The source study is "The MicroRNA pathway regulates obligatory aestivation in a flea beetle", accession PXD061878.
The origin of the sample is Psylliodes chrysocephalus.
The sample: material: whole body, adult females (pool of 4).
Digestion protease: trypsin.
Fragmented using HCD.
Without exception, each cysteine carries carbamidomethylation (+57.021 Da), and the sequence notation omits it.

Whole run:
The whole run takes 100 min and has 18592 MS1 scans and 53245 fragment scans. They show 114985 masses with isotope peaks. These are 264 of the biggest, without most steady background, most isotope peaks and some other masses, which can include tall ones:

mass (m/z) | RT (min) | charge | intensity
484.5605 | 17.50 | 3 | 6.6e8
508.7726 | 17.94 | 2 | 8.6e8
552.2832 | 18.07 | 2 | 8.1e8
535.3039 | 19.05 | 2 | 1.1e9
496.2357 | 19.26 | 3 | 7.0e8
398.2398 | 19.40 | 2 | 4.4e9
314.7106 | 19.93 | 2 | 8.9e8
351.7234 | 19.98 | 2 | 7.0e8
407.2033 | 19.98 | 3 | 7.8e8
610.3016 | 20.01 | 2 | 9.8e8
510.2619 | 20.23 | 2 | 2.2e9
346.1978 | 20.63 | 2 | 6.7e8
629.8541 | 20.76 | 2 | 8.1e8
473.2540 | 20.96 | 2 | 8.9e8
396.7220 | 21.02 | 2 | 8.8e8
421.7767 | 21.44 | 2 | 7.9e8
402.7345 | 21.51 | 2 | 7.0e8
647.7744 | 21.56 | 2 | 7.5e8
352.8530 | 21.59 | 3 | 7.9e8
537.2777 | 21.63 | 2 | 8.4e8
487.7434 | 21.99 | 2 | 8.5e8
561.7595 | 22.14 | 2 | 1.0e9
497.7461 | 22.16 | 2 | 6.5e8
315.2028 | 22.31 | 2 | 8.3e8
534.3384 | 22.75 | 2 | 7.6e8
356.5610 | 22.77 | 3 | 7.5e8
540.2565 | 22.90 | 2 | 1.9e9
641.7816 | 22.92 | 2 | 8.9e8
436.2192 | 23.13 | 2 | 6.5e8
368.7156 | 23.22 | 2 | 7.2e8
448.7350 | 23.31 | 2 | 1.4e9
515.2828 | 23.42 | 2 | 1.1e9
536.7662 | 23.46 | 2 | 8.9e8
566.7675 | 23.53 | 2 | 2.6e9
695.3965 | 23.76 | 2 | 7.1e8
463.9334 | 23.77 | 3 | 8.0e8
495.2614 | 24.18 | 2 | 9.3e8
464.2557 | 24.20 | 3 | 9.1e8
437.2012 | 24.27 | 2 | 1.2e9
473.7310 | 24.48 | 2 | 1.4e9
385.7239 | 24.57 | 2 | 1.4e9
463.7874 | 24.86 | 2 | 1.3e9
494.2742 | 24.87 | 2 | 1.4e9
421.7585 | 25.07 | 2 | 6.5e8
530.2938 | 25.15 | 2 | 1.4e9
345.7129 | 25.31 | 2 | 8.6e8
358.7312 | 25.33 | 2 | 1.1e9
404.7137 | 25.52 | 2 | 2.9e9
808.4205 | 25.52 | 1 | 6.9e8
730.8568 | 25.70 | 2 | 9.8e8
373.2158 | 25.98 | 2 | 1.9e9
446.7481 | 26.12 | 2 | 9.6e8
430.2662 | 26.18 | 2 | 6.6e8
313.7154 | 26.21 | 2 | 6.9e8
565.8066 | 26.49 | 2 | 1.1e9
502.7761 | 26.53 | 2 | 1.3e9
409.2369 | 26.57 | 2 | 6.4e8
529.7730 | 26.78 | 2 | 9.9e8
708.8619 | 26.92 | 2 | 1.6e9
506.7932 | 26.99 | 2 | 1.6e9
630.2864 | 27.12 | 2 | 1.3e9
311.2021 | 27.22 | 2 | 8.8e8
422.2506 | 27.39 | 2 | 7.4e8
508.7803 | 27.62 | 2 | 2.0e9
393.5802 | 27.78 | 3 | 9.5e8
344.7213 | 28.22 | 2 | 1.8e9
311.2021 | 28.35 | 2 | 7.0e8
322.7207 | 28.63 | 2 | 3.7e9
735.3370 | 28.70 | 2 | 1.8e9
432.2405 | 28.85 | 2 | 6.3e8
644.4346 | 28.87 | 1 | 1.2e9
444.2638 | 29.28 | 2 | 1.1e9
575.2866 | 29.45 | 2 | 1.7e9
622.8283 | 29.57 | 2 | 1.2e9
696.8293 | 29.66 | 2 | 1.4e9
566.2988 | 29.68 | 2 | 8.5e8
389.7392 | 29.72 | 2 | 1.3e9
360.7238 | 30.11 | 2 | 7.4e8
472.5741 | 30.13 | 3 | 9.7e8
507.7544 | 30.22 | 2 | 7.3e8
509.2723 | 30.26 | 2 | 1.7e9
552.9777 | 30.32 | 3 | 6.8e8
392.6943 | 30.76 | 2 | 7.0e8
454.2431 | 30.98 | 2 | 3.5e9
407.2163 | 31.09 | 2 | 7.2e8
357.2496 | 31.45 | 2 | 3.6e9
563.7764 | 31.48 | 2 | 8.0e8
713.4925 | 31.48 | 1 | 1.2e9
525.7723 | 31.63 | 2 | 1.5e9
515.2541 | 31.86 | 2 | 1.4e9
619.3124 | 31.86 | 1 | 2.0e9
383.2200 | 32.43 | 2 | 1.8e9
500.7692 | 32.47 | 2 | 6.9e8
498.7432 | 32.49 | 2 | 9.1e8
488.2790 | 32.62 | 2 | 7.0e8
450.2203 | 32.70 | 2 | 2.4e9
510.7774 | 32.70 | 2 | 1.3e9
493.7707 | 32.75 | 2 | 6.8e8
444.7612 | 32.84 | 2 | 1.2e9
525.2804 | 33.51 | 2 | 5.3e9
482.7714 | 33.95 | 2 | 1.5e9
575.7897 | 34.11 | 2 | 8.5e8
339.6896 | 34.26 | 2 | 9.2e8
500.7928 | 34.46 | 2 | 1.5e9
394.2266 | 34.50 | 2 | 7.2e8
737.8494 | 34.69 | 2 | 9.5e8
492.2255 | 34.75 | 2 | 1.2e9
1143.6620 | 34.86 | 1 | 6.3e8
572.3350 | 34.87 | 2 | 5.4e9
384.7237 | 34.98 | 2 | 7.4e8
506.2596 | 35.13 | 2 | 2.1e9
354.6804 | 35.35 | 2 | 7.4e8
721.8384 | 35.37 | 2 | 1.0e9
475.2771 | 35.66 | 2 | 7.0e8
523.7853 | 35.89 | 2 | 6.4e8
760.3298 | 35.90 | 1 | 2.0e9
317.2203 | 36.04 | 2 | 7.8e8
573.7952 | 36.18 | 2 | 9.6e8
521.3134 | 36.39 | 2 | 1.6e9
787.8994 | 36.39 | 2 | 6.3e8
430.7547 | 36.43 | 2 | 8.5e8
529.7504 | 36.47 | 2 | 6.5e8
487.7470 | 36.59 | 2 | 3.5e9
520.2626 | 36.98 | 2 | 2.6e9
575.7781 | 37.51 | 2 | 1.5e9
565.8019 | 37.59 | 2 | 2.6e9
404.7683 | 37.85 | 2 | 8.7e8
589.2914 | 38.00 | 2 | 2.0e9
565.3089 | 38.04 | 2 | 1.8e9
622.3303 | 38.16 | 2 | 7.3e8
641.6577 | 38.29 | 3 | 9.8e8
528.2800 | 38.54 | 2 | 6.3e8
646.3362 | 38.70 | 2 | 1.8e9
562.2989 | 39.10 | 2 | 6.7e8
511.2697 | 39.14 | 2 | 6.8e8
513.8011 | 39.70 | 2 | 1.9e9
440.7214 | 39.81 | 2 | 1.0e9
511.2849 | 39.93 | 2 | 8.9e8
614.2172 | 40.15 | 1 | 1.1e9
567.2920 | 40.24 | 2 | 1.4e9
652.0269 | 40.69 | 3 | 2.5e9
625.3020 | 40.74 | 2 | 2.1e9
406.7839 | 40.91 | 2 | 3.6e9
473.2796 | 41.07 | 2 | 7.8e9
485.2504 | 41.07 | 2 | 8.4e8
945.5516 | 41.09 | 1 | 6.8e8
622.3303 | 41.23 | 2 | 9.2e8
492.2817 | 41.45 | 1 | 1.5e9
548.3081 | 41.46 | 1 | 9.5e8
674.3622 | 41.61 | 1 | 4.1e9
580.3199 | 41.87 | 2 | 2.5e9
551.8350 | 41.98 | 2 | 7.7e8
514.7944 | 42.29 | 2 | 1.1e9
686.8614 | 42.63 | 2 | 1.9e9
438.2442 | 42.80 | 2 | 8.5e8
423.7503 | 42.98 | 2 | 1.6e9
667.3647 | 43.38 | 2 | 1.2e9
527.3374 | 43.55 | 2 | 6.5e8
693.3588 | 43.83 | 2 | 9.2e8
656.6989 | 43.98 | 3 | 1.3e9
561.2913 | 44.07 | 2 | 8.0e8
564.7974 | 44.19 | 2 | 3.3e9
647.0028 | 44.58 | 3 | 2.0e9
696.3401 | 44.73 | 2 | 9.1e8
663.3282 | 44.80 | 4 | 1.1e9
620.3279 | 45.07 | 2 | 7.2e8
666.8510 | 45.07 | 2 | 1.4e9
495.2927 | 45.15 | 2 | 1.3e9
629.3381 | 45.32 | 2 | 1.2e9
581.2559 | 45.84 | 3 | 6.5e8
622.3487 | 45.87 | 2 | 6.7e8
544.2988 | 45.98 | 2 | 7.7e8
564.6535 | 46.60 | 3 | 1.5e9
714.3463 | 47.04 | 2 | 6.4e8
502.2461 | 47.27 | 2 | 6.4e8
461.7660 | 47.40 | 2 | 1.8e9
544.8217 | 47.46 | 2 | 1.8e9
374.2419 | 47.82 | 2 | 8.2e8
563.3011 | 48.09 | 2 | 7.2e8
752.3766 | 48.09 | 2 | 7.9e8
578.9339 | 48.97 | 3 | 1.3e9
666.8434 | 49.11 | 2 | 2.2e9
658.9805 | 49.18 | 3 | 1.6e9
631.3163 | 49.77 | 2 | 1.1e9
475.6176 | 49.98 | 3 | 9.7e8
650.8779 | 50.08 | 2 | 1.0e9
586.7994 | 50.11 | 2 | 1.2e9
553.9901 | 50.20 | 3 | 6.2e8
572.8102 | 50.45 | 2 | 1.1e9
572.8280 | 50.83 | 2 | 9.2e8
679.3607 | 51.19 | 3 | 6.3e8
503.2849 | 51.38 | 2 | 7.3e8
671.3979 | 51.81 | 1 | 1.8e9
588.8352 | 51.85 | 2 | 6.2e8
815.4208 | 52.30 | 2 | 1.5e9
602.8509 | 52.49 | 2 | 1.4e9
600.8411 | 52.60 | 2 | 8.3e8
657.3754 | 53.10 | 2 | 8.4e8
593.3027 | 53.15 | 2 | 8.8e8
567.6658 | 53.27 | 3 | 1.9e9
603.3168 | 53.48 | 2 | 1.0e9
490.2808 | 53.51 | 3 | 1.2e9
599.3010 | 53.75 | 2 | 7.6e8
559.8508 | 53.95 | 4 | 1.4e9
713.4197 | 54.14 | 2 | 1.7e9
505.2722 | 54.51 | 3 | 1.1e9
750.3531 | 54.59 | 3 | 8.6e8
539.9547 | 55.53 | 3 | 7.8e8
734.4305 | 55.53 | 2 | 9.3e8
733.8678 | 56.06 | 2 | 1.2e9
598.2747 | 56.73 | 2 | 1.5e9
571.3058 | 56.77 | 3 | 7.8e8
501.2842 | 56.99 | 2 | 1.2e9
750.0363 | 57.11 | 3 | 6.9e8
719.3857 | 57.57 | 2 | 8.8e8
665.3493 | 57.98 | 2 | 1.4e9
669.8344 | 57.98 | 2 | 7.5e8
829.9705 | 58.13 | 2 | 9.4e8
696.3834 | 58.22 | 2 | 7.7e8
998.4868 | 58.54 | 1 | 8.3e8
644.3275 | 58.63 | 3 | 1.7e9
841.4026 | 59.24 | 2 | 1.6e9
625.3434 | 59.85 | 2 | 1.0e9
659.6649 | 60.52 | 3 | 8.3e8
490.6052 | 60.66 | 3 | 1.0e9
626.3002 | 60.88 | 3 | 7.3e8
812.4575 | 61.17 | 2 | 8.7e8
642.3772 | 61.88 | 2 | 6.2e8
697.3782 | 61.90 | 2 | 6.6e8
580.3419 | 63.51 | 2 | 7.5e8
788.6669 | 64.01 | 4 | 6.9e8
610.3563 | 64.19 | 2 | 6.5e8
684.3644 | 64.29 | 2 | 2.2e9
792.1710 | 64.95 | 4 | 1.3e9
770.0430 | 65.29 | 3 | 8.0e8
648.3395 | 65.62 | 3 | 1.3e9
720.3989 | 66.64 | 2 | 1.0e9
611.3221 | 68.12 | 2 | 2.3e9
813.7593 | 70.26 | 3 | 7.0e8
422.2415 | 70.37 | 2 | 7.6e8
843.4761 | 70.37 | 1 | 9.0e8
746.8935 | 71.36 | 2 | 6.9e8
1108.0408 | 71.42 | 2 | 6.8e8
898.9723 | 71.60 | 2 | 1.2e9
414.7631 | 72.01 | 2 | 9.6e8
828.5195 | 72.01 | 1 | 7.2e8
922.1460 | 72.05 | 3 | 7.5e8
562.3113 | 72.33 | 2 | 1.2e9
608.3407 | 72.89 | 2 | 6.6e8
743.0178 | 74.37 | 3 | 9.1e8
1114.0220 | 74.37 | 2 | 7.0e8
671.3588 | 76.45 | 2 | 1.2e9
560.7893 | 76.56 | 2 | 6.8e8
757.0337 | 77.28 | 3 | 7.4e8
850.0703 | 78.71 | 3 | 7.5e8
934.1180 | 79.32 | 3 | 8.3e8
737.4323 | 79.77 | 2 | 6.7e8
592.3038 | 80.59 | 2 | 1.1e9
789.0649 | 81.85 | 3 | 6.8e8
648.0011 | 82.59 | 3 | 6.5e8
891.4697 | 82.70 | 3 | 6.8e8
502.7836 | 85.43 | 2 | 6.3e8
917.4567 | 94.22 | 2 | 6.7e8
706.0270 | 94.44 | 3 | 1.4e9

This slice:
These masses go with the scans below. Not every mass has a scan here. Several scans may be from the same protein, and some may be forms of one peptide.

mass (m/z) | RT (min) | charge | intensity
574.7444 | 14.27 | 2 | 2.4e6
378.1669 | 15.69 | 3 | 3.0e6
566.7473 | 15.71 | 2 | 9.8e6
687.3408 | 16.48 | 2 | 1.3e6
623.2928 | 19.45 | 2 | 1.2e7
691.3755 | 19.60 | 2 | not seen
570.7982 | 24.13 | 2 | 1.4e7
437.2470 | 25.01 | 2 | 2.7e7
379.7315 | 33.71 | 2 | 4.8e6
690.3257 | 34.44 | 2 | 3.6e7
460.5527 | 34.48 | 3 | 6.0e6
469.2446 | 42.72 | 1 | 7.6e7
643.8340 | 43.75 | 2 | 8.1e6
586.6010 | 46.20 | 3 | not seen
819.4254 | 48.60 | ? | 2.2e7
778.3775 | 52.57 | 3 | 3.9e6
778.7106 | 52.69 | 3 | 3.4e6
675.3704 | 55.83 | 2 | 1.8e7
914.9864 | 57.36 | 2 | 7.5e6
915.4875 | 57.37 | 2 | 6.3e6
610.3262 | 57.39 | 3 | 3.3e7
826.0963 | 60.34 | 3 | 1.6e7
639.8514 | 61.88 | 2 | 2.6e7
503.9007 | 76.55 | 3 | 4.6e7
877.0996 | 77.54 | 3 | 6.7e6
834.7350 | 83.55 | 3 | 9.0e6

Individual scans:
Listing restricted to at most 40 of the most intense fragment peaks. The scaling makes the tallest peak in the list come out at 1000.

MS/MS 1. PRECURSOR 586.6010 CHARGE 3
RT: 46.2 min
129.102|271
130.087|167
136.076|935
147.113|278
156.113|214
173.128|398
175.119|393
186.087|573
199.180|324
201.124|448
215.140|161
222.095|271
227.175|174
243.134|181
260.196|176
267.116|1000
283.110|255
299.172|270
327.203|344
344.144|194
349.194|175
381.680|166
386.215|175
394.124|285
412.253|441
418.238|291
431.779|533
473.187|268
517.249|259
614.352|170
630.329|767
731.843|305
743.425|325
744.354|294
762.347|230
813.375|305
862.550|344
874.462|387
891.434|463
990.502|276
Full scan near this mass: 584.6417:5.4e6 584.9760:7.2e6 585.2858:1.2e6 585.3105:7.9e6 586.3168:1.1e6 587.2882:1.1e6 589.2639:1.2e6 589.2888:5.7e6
Peak identities: y1+ +R = 175.119 | y3+ +KD = 418.238 | y5+ +PD = 630.329 | y6+ +N = 744.354 | y7+ +F = 891.434 | y8+ +V = 990.502 | y12++ = 731.843 | y13++ +Y = 813.375 | a2+ = 267.116 | int(DDL) = 344.144 | int(YDD) = 394.124 | int(DDLE) = 473.187 | imm(Y) = 136.076
Ranked matches:
1) MYDDLEVFNPDKDR picked at isotope +1	near certain
Protein: Paramyosin (PSYICH_LOCUS13448, A0A9P0GJG3)

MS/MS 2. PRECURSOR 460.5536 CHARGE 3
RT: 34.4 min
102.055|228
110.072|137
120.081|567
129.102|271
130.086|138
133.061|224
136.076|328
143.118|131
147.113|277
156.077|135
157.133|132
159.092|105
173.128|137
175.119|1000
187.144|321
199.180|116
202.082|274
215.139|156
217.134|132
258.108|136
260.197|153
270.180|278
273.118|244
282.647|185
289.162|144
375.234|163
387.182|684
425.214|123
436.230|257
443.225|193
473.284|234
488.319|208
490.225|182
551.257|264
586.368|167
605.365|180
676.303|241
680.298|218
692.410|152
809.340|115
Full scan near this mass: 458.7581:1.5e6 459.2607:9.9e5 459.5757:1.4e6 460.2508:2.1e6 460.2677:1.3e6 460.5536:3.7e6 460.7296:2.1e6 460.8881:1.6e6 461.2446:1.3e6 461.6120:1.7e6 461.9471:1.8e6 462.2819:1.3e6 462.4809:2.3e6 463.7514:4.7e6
Peak identities: y1+ +R = 175.119 | y2+ +N = 289.162 | y3+ +F = 436.230 | y4+ +D = 551.257 | y5+ +E = 680.298 | y6+ +E = 809.340 | b2+ +TI = 215.139 | a2+ = 187.144 | int(AEG) = 258.108 | imm(E) = 102.055 | imm(F) = 120.081
Ranked matches:
1) TIAEGVEEDFNR	near certain
Protein: Paramyosin (PSYICH_LOCUS13448, A0A9P0GJG3)

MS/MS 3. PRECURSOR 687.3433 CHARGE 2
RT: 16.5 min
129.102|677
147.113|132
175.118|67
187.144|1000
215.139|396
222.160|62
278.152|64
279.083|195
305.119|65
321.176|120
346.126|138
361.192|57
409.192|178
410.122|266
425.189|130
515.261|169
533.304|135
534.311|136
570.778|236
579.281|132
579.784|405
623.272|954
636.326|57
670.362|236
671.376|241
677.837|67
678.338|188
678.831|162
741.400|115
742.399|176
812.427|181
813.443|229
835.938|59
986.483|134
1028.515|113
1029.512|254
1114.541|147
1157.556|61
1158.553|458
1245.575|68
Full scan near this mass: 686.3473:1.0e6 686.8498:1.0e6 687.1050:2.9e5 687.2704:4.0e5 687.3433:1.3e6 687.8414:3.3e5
Peak identities: y1+ +K = 147.113 | y3+ +SS = 321.176 | y8+ = 812.427 | y10+ +SS = 986.483 | y11+ +Q = 1114.541 | y12+ +M = 1245.575 | b11++ = 570.778 | y1-H2O+ = 129.102 | p-H2O++ = 678.338 | p-NH3++ = 678.831
Ranked matches:
1) KMQSSFVSSASSK	near certain
Protein: Paramyosin (PSYICH_LOCUS13448, A0A9P0GJG3)

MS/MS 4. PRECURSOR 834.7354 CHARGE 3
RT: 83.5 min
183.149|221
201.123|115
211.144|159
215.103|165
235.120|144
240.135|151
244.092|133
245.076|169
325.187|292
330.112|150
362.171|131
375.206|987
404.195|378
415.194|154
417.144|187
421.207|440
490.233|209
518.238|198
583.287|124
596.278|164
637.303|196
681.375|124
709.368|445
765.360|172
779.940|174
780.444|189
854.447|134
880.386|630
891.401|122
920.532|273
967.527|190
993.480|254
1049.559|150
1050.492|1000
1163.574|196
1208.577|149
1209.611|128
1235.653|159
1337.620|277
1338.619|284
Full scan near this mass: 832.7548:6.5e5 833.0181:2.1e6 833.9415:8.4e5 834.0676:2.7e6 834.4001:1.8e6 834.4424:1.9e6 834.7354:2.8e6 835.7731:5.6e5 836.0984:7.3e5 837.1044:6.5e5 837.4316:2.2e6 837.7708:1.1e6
Peak identities: y3+ +PMK = 375.206 | y4+ +D = 490.233 | y5+ +F = 637.303 | y6+ +Q = 765.360 | y7+ +D = 880.386 | y8+ +L = 993.480 | y9+ +G = 1050.492 | y10+ +L = 1163.574 | b2+ +VD = 215.103 | b3+ +F = 362.171 | b5+ +PH = 596.278 | b6+ +L = 709.368 | b10+ = 1208.577 | b11+ +E = 1337.620 | a6+ = 681.375 | int(LP-CO) = 183.149 | int(LP) = 211.144 | int(PH) = 235.120 | int(DQ) = 244.092 | int(DE) = 245.076 | b11+ isotope = 1338.619
Ranked matches:
1) VDFPHLPWTDELGLDQFDPMK picked at isotope +2	near certain
Protein: Paramyosin (PSYICH_LOCUS13448, A0A9P0GJG3)

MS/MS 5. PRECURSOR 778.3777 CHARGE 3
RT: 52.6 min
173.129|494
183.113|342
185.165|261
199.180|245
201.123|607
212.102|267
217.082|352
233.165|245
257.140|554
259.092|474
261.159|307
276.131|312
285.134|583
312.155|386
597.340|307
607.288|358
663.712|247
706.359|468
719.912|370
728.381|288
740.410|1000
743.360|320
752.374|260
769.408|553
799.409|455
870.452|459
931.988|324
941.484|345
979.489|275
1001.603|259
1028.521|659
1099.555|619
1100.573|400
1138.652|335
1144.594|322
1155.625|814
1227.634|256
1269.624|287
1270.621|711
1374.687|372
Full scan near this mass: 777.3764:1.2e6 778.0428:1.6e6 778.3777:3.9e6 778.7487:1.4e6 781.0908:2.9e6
Peak identities: y5+ = 597.340 | y6+ +M = 728.381 | y7+ +A = 799.409 | y8+ +A = 870.452 | y9+ +A = 941.484 | y10+ +S = 1028.521 | y11+ +A = 1099.555 | y12+ +Q = 1227.634 | y13+ +F = 1374.687 | b2+ +LS = 201.123 | y14-NH3++ = 743.360 | b2-H2O+ = 183.113 | b3-H2O+ = 312.155 | a2+ = 173.129
Ranked matches:
1) LSEEEEIQFQASAAAMHEALK picked at isotope +1	near certain
Protein: L-lactate dehydrogenase (PSYICH_LOCUS1079, A0A9P0CBB3)

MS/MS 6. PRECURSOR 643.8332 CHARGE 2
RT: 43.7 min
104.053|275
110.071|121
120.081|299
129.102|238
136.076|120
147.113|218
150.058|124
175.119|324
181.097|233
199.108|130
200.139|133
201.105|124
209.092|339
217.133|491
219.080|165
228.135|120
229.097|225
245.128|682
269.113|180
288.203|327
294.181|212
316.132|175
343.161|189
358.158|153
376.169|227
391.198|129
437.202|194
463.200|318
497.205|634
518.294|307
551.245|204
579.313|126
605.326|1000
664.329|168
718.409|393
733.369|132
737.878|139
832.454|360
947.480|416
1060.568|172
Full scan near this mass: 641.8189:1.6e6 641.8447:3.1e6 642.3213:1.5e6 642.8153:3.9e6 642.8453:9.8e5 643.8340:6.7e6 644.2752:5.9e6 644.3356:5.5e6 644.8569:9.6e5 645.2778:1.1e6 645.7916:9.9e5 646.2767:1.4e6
Peak identities: y1+ +R = 175.119 | y2+ +L = 288.203 | y4+ +TE = 518.294 | y5+ +S = 605.326 | y6+ +L = 718.409 | y7+ +N = 832.454 | y8+ +D = 947.480 | y9+ +L = 1060.568 | y10++ +P = 579.313 | b2-H2O+ = 209.092 | b4-H2O+ = 437.202 | b5-H2O+ = 551.245 | b6-H2O+ = 664.329 | a2+ = 199.108 | int(NL-CO) = 200.139 | int(NL) = 228.135 | int(LDN) = 343.161
Ranked matches:
1) EPLDNLSTELR	near certain
Protein: Paramyosin (PSYICH_LOCUS13448, A0A9P0GJG3)

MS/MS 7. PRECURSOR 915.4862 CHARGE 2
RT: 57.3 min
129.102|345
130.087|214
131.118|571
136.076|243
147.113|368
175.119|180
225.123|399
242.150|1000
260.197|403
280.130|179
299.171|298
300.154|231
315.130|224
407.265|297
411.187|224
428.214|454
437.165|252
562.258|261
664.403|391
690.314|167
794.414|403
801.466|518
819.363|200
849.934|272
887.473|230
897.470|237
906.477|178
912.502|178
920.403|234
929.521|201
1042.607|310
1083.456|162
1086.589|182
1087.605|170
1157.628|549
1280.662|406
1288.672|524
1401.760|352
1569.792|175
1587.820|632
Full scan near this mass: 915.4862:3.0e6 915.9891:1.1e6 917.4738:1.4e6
Peak identities: y1+ +K = 147.113 | y2+ +L = 260.197 | y3+ +F = 407.265 | y6+ +GSL = 664.403 | y7+ +H = 801.466 | y8+ +Q = 929.521 | y9+ +L = 1042.607 | y10+ +D = 1157.628 | y11+ +M = 1288.672 | y12+ +L = 1401.760 | y14+ +GE = 1587.820 | y14++ = 794.414 | b2+ +LQ = 242.150 | b3+ +G = 299.171 | b4+ +E = 428.214 | y1-H2O+ = 129.102 | y1-NH3+ = 130.087 | y8-NH3+ = 912.502 | y15-NH3++ = 849.934 | b2-NH3+ = 225.123 | b4-NH3+ = 411.187 | p-NH3++ = 906.477 | int(GEL) = 300.154 | int(QGE) = 315.130
Ranked matches:
1) LQGELMDLQHGSLFLK picked at isotope +1	near certain
Protein: L-lactate dehydrogenase (PSYICH_LOCUS1079, A0A9P0CBB3)

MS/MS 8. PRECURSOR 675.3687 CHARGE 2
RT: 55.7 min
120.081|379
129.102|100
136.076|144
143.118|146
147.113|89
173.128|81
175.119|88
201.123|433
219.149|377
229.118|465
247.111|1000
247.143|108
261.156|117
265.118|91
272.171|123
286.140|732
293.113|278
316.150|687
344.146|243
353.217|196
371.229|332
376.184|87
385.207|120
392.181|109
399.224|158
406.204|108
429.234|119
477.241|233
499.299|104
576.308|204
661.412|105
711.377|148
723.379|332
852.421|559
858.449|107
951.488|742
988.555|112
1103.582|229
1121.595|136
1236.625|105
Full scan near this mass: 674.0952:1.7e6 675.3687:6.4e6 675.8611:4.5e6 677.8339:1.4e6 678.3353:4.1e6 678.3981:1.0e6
Peak identities: y1+ +R = 175.119 | y2+ +P = 272.171 | y9+ = 988.555 | y10+ +D = 1103.582 | b2+ +VF = 247.143 | a2+ = 219.149 | imm(F) = 120.081 | imm(Y) = 136.076
Ranked matches:
1) VFDGGNVLYLPR	very likely
Protein: Argonaute 3 (PSYICH_LOCUS14977, A0A9P0DC16)
Looks chimeric with: IDGIVEFVASGSR, 2+, precursor 675.36. Ions: b2+ = 229.118 | b3+ = 286.140 | b4+ = 399.224 | y4+ = 406.204 | y5+ = 477.241 | y6+ = 576.308 | y7+ = 723.379 | y8+ = 852.421 | y9+ = 951.488 | y11+ = 1121.595 | y12+ = 1236.625

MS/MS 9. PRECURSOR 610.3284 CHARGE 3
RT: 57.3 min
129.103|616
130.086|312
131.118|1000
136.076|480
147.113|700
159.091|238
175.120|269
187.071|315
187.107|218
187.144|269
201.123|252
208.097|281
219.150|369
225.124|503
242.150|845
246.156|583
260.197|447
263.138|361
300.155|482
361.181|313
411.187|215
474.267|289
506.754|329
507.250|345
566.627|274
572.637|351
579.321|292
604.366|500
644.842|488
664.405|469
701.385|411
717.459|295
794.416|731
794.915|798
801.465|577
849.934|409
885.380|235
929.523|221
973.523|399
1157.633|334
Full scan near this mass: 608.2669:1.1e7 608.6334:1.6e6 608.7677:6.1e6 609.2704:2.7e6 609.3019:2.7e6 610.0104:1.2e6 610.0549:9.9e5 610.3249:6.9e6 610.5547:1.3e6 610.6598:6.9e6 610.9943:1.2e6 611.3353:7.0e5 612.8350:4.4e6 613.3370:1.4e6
Peak identities: y1+ +K = 147.113 | y2+ +L = 260.197 | y6+ = 664.405 | y7+ +H = 801.465 | y8+ +Q = 929.523 | y10+ +DL = 1157.633 | y10++ = 579.321 | y11++ +M = 644.842 | y12++ +L = 701.385 | y14++ +GE = 794.416 | y15+++ +Q = 572.637 | b2+ +LQ = 242.150 | y1-H2O+ = 129.103 | y1-NH3+ = 130.086 | y15-NH3++ = 849.934 | b2-NH3+ = 225.124 | b4-NH3+ = 411.187 | int(GE) = 187.071 | int(SL) = 201.123 | int(GEL) = 300.155 | y14++ isotope = 794.915
Ranked matches:
1) LQGELMDLQHGSLFLK	near certain
Protein: L-lactate dehydrogenase (PSYICH_LOCUS1079, A0A9P0CBB3)

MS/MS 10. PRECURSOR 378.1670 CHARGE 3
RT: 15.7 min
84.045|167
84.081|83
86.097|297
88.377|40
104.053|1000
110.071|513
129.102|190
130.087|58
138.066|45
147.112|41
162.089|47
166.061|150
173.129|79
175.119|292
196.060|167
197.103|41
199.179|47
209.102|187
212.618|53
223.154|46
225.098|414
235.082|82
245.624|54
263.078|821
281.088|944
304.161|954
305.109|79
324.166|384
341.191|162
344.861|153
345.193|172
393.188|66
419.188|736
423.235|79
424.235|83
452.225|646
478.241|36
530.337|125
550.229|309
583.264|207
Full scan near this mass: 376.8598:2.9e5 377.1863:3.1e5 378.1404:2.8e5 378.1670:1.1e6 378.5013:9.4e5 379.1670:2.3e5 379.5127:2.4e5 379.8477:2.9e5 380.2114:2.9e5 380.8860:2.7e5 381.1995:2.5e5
Peak identities: y1+ +R = 175.119 | y2+ +E = 304.161 | y3+ +D = 419.188 | y4+ +M = 550.229 | b2+ +SH = 225.098 | b3+ +V = 324.166 | b4+ +Q = 452.225 | b5+ +M = 583.264 | a2+ = 197.103 | imm(E-H2O) = 84.045 | imm(M) = 104.053 | imm(H) = 110.071
Ranked matches:
1) SHVQMMDER	near certain
Protein: Paramyosin (PSYICH_LOCUS13448, A0A9P0GJG3)

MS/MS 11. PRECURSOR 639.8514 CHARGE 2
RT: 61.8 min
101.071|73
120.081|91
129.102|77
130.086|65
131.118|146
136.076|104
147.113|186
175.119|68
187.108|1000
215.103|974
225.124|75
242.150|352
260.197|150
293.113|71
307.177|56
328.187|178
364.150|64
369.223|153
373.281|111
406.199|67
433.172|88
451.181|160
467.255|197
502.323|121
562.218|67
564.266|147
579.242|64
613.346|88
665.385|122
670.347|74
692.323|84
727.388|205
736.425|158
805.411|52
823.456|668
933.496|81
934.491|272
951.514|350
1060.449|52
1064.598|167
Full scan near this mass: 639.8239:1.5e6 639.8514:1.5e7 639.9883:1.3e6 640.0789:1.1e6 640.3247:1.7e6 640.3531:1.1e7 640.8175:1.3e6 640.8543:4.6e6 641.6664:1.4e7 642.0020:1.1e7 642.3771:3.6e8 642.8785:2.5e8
Peak identities: y1+ +K = 147.113 | y2+ +I = 260.197 | y3+ +I = 373.281 | y4+ +E = 502.323 | y5+ +Y = 665.385 | y6+ +A = 736.425 | y7+ +S = 823.456 | y8+ +Q = 951.514 | y9+ +I = 1064.598 | b2+ +DV = 215.103 | b3+ +I = 328.187 | y1-H2O+ = 129.102 | y1-NH3+ = 130.086 | y8-H2O+ = 933.496 | y8-NH3+ = 934.491 | y8-H2O++ = 467.255 | a2+ = 187.108 | int(IQ) = 242.150 | int(YE) = 293.113 | int(AYE) = 364.150 | int(YEI) = 406.199 | int(SAYE) = 451.181 | imm(Q) = 101.071 | imm(Y) = 136.076
Ranked matches:
1) DVIQSAYEIIK	near certain
Protein: L-lactate dehydrogenase (PSYICH_LOCUS1079, A0A9P0CBB3)

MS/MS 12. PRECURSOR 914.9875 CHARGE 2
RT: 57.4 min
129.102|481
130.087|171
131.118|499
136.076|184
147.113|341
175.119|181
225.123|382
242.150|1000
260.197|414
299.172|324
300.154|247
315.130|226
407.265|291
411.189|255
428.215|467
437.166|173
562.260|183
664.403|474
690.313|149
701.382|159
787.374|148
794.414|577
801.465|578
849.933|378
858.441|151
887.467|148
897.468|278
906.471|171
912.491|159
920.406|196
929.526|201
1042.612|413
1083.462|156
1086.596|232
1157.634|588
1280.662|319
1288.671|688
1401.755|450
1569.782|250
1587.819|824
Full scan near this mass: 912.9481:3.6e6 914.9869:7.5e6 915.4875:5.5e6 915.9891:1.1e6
The same neutral mass as scan 9, in a different charge state and at about the same time. Recurring here: scan 9's y1+, y2+, y6+, y7+, y8+, y10+, y12++ and y14++.
Peak identities: y1+ +K = 147.113 | y2+ +L = 260.197 | y3+ +F = 407.265 | y6+ +GSL = 664.403 | y7+ +H = 801.465 | y8+ +Q = 929.526 | y9+ +L = 1042.612 | y10+ +D = 1157.634 | y11+ +M = 1288.671 | y12+ +L = 1401.755 | y12++ = 701.382 | y14+ +GE = 1587.819 | y14++ = 794.414 | y15++ +Q = 858.441 | b2+ +LQ = 242.150 | b3+ +G = 299.172 | b4+ +E = 428.215 | b7+ +LMD = 787.374 | b14+ = 1569.782 | y1-H2O+ = 129.102 | y1-NH3+ = 130.087 | y8-NH3+ = 912.491 | y15-NH3++ = 849.933 | b2-NH3+ = 225.123 | b4-NH3+ = 411.189 | p-NH3++ = 906.471 | int(GEL) = 300.154 | int(QGE) = 315.130
Ranked matches:
1) LQGELMDLQHGSLFLK	near certain
Protein: L-lactate dehydrogenase (PSYICH_LOCUS1079, A0A9P0CBB3)

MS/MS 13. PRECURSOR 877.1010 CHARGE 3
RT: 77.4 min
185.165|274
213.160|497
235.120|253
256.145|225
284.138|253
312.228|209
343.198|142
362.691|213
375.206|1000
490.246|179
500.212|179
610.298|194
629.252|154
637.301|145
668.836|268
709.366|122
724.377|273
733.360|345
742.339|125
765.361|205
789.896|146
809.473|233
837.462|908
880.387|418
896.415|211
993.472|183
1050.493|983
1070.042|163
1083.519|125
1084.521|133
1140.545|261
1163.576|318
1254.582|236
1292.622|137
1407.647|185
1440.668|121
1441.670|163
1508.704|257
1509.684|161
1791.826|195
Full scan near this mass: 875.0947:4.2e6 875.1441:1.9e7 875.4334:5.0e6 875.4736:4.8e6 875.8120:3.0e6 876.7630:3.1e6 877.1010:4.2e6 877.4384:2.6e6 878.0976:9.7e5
Peak identities: y3+ +PMK = 375.206 | y5+ +FD = 637.301 | y6+ +Q = 765.361 | y7+ +D = 880.387 | y8+ +L = 993.472 | y9+ +G = 1050.493 | y10+ +L = 1163.576 | y11+ +E = 1292.622 | y12+ +D = 1407.647 | y13+ +T = 1508.704 | y15+ +PW = 1791.826 | y15++ = 896.415 | b3+ +KVD = 343.198 | b6+ +FPH = 724.377 | b6++ = 362.691 | b7+ +L = 837.462 | b11++ = 668.836 | b12++ +E = 733.360 | b13++ +L = 789.896 | int(PH) = 235.120 | int(PW-CO) = 256.145 | int(PW) = 284.138 | int(PWTD) = 500.212 | int(PWTDEL) = 742.339
Ranked matches:
1) KVDFPHLPWTDELGLDQFDPMK picked at isotope +1	near certain
Protein: Paramyosin (PSYICH_LOCUS13448, A0A9P0GJG3)

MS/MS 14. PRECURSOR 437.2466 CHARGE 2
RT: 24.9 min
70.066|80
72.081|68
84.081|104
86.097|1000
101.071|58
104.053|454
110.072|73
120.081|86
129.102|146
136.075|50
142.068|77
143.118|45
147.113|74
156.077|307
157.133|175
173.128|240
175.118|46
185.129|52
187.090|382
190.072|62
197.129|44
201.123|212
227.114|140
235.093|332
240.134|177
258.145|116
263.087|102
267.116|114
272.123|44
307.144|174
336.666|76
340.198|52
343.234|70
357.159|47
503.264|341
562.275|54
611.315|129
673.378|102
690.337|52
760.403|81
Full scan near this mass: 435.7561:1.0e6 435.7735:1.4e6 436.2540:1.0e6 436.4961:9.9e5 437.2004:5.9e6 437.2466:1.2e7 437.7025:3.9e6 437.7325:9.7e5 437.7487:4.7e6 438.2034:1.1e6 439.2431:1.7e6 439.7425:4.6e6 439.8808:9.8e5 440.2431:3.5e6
Peak identities: y1+ +K = 147.113 | y2+ +C = 307.144 | y4+ +PV = 503.264 | y7+ +SGL = 760.403 | b2+ +LS = 201.123 | b3+ +G = 258.145 | y1-H2O+ = 129.102 | b3-H2O+ = 240.134 | a2+ = 173.128 | int(PV) = 197.129 | int(PVC) = 357.159 | imm(P) = 70.066 | imm(V) = 72.081 | imm(K-NH3) = 84.081 | imm(L/I) = 86.097
Ranked matches:
1) LSGLPVCK	near certain
Protein: L-lactate dehydrogenase (PSYICH_LOCUS1079, A0A9P0CBB3)

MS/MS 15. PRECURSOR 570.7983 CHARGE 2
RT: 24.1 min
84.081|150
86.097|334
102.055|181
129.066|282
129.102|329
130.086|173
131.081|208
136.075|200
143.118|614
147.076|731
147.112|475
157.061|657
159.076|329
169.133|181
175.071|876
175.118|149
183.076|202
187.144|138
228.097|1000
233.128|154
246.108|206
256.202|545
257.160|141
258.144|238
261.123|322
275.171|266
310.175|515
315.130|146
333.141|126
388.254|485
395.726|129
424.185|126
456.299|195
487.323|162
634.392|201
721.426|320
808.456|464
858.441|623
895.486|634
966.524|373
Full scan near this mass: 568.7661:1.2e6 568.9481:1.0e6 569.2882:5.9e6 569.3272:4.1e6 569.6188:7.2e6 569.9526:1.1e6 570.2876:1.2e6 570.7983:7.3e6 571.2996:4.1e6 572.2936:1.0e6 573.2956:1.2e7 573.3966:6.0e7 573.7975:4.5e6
Peak identities: y1+ +K = 147.112 | y2+ +Q = 275.171 | y3+ +L = 388.254 | y4+ +V = 487.323 | y5+ +F = 634.392 | y6+ +S = 721.426 | y7+ +S = 808.456 | y8+ +S = 895.486 | y9+ +A = 966.524 | b2+ +SS = 175.071 | b3+ +A = 246.108 | b4+ +S = 333.141 | y1-H2O+ = 129.102 | y1-NH3+ = 130.086 | y2-H2O+ = 257.160 | y2-NH3+ = 258.144 | y7-H2O++ = 395.726 | b2-H2O+ = 157.061 | b3-H2O+ = 228.097 | b4-H2O+ = 315.130 | a2+ = 147.076 | int(SA-CO) = 131.081 | int(SA) = 159.076 | imm(K-NH3) = 84.081 | imm(L/I) = 86.097
Ranked matches:
1) SSASSSFVLQK	near certain
Protein: Paramyosin (PSYICH_LOCUS13448, A0A9P0GJG3)

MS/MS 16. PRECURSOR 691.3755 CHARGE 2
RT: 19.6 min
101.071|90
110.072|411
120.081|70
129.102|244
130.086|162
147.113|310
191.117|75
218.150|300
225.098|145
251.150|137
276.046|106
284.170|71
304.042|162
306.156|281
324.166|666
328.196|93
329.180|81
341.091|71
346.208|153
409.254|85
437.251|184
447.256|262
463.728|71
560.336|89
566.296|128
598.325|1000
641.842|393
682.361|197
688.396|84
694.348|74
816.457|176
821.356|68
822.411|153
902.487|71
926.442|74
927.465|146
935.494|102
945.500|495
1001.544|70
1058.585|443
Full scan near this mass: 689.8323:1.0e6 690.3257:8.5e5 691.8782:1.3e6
Peak identities: y1+ +K = 147.113 | y2+ +A = 218.150 | y3+ +Q = 346.208 | y4+ +T = 447.256 | y5+ +L = 560.336 | y6+ +Q = 688.396 | y7+ +Q = 816.457 | y8+ +E = 945.500 | y9+ +L = 1058.585 | y10++ +H = 598.325 | y11++ +S = 641.842 | b3+ +VSH = 324.166 | b4+ +L = 437.251 | b5+ +E = 566.296 | b6+ +Q = 694.348 | b7+ +Q = 822.411 | b8+ +L = 935.494 | y1-H2O+ = 129.102 | y1-NH3+ = 130.086 | y3-H2O+ = 328.196 | y3-NH3+ = 329.180 | b3-H2O+ = 306.156 | a4+ = 409.254 | int(SH) = 225.098 | int(HL) = 251.150 | imm(Q) = 101.071 | imm(H) = 110.072
Ranked matches:
1) VSHLEQQLTQAK	near certain
Protein: Tropomyosin (PSYICH_LOCUS13789, A0A9P0D7Y7)

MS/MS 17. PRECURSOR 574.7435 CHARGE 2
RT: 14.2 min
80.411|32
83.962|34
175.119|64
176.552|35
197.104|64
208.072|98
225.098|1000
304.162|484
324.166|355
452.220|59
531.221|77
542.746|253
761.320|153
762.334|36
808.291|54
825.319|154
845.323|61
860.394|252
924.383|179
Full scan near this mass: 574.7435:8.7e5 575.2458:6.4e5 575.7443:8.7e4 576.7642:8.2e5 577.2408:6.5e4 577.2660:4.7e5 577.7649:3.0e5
Against scan 10, the neutral mass is about 15.99 Da heavier. The peaks in common include scan 10's b2+, b3+, b4+, y1+ and y2+.
Peak identities: y1+ +R = 175.119 | y2+ +E = 304.162 | y6+ = 825.319 | y7+ +V = 924.383 | y8++ +H = 531.221 | b2+ +SH = 225.098 | b3+ +V = 324.166 | b4+ +Q = 452.220 | b7+ +MM[Oxidation]D = 845.323 | y6-CH4SO+ = 761.320 | y6-NH3+ = 808.291 | y7-CH4SO+ = 860.394 | a2+ = 197.104 | p-CH4SO++ = 542.746
Ranked matches:
1) SHVQMM[Oxidation]DER	toss-up
2) SHVQM[Oxidation]MDER	toss-up
Same sequence; the site is what is uncertain.
Protein: Paramyosin (PSYICH_LOCUS13448, A0A9P0GJG3)

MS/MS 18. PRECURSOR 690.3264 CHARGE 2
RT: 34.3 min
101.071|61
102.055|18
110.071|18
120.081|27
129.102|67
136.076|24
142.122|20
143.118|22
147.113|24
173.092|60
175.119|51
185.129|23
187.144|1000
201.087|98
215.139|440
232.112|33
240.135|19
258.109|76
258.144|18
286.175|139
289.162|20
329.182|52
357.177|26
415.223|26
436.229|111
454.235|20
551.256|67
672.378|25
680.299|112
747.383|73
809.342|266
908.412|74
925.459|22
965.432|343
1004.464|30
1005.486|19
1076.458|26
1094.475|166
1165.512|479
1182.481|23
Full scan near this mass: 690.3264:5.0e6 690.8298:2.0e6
Same neutral mass as scan 2, in a different charge state and at about the same time. The peaks in common include scan 2's b2+, y1+, y2+, y3+, y4+, y5+ and y6+.
Peak identities: y1+ +R = 175.119 | y2+ +N = 289.162 | y3+ +F = 436.229 | y4+ +D = 551.256 | y5+ +E = 680.299 | y6+ +E = 809.342 | y7+ +V = 908.412 | y8+ +G = 965.432 | y9+ +E = 1094.475 | y10+ +A = 1165.512 | b2+ +TI = 215.139 | b3+ +A = 286.175 | b4+ +E = 415.223 | y9-H2O+ = 1076.458 | a2+ = 187.144 | int(AE-CO) = 173.092 | int(IA) = 185.129 | int(AE) = 201.087 | int(AEG) = 258.109 | int(AEGV) = 357.177 | imm(E) = 102.055 | imm(F) = 120.081
Ranked matches:
1) TIAEGVEEDFNR	near certain
Protein: Paramyosin (PSYICH_LOCUS13448, A0A9P0GJG3)

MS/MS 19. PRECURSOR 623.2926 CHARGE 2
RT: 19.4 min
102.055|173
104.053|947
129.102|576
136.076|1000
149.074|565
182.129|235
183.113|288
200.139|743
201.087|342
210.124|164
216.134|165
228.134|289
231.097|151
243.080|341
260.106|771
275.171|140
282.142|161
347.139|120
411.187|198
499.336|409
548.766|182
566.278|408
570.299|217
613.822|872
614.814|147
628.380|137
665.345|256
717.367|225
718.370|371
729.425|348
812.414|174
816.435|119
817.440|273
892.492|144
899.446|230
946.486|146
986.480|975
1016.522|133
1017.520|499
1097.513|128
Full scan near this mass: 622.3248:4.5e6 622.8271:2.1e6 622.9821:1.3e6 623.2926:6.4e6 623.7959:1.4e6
Peak identities: y6+ = 566.278 | y7+ +V = 665.345 | y8+ +F = 812.414 | y9+ +S = 899.446 | y10+ +S = 986.480 | b2+ +MQ = 260.106 | b3+ +S = 347.139 | y1-H2O+ = 129.102 | y2-H2O+ = 216.134 | y11-NH3+ = 1097.513 | y11-H2O++ = 548.766 | b2-NH3+ = 243.080 | imm(M) = 104.053
Ranked matches:
1) MQSSFVSSASSK	very likely
Protein: Paramyosin (PSYICH_LOCUS13448, A0A9P0GJG3)

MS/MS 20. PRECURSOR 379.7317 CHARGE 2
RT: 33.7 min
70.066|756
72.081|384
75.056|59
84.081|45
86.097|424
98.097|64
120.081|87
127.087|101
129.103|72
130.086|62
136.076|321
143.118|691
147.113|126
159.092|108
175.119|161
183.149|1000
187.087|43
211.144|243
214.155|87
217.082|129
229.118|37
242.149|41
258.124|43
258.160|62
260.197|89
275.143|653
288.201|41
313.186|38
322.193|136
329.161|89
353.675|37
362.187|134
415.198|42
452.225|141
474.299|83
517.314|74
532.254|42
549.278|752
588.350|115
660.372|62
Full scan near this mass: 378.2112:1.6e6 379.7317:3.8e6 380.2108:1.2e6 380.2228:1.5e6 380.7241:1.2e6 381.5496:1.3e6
Peak identities: no ion series assigned
Ranked matches: no reliable match

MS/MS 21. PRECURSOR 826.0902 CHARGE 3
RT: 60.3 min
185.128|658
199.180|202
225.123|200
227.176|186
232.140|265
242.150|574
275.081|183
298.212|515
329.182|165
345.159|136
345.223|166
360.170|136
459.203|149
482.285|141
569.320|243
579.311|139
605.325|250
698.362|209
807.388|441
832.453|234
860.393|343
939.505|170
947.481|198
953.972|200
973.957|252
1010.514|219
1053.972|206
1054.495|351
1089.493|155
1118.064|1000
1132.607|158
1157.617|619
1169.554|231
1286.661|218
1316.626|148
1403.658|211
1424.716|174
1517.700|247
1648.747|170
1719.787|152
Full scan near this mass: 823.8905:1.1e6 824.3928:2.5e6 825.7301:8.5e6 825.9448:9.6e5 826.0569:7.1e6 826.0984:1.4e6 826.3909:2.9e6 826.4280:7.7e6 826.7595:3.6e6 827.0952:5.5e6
Against scan 6, the neutral mass is about 1189.60 Da heavier. The peaks in common include scan 6's y5+, y7+, y8+ and y10++.
Peak identities: y5+ = 605.325 | y7+ +NL = 832.453 | y8+ +D = 947.481 | y10+ +PL = 1157.617 | y10++ = 579.311 | y11+ +E = 1286.661 | y16++ = 953.972 | y17++ +L = 1010.514 | y19++ +SQ = 1118.064 | b2+ +IQ = 242.150 | b3+ +S = 329.182 | b2-NH3+ = 225.123
Ranked matches:
1) IQSQLEESFKEPLDNLSTELR	very likely
Protein: Paramyosin (PSYICH_LOCUS13448, A0A9P0GJG3)

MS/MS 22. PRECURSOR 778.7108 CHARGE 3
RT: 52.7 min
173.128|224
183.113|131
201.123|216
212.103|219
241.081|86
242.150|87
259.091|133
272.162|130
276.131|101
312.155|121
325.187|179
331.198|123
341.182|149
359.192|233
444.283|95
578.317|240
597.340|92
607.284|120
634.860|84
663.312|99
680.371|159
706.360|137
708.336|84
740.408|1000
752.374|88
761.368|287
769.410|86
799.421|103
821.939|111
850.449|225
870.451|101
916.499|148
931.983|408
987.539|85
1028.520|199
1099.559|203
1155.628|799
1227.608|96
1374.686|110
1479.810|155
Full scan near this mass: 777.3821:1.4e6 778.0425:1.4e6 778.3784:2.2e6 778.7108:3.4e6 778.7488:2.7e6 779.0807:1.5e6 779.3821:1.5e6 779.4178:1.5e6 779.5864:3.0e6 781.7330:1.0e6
Peak identities: y5+ = 597.340 | y7+ +AM = 799.421 | y8+ +A = 870.451 | y10+ +SA = 1028.520 | y11+ +A = 1099.559 | y12+ +Q = 1227.608 | y13+ +F = 1374.686 | b2+ +LS = 201.123 | b2-H2O+ = 183.113 | b3-H2O+ = 312.155 | a2+ = 173.128
Ranked matches:
1) LSEEEEIQFQASAAAMHEALK picked at isotope +2	very likely
Protein: L-lactate dehydrogenase (PSYICH_LOCUS1079, A0A9P0CBB3)

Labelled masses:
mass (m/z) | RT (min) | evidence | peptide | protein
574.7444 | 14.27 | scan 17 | SHVQMM[Oxidation]DER (site uncertain) | Paramyosin (A0A9P0GJG3)
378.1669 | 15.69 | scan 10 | SHVQMMDER | Paramyosin (A0A9P0GJG3)
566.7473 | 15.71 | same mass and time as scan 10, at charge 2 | SHVQMMDER | Paramyosin (A0A9P0GJG3)
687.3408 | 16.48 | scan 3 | KMQSSFVSSASSK | Paramyosin (A0A9P0GJG3)
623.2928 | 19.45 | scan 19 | MQSSFVSSASSK | Paramyosin (A0A9P0GJG3)
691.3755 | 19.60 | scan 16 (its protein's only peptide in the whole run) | VSHLEQQLTQAK | Tropomyosin (A0A9P0D7Y7) (rests on one peptide)
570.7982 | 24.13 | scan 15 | SSASSSFVLQK | Paramyosin (A0A9P0GJG3)
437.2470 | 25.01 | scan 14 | LSGLPVCK | L-lactate dehydrogenase (A0A9P0CBB3)
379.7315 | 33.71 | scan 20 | unassigned | -
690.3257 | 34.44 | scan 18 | TIAEGVEEDFNR | Paramyosin (A0A9P0GJG3)
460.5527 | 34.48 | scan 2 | TIAEGVEEDFNR | Paramyosin (A0A9P0GJG3)
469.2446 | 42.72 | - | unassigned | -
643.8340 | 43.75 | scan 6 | EPLDNLSTELR | Paramyosin (A0A9P0GJG3)
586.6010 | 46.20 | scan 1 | MYDDLEVFNPDKDR picked at isotope +1 | Paramyosin (A0A9P0GJG3)
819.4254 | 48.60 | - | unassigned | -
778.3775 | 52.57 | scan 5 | LSEEEEIQFQASAAAMHEALK picked at isotope +1 | L-lactate dehydrogenase (A0A9P0CBB3)
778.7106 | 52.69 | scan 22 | LSEEEEIQFQASAAAMHEALK picked at isotope +2 | L-lactate dehydrogenase (A0A9P0CBB3)
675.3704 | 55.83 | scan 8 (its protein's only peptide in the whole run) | VFDGGNVLYLPR | Argonaute 3 (A0A9P0DC16) (rests on one peptide)
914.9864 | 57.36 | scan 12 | LQGELMDLQHGSLFLK | L-lactate dehydrogenase (A0A9P0CBB3)
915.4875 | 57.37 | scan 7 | LQGELMDLQHGSLFLK picked at isotope +1 | L-lactate dehydrogenase (A0A9P0CBB3)
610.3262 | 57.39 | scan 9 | LQGELMDLQHGSLFLK | L-lactate dehydrogenase (A0A9P0CBB3)
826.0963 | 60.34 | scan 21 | IQSQLEESFKEPLDNLSTELR | Paramyosin (A0A9P0GJG3)
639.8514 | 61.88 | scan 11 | DVIQSAYEIIK | L-lactate dehydrogenase (A0A9P0CBB3)
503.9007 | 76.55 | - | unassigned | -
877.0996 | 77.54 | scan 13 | KVDFPHLPWTDELGLDQFDPMK picked at isotope +1 | Paramyosin (A0A9P0GJG3)
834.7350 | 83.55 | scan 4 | VDFPHLPWTDELGLDQFDPMK picked at isotope +2 | Paramyosin (A0A9P0GJG3)

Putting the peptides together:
- Scans 1, 2, 3, 4, 6, 10, 13, 15, 17, 18, 19 and 21: 10 peptides of Paramyosin (PSYICH_LOCUS13448, A0A9P0GJG3). These scans cover residues 41-62, 91-101, 134-147, 179-203 and 216-245 of its 622 residues.
- Scans 5, 7, 9, 11, 12, 14 and 22: 4 peptides of L-lactate dehydrogenase (PSYICH_LOCUS1079, A0A9P0CBB3). These scans cover residues 58-73, 150-157, 233-243 and 308-328 of its 338 residues.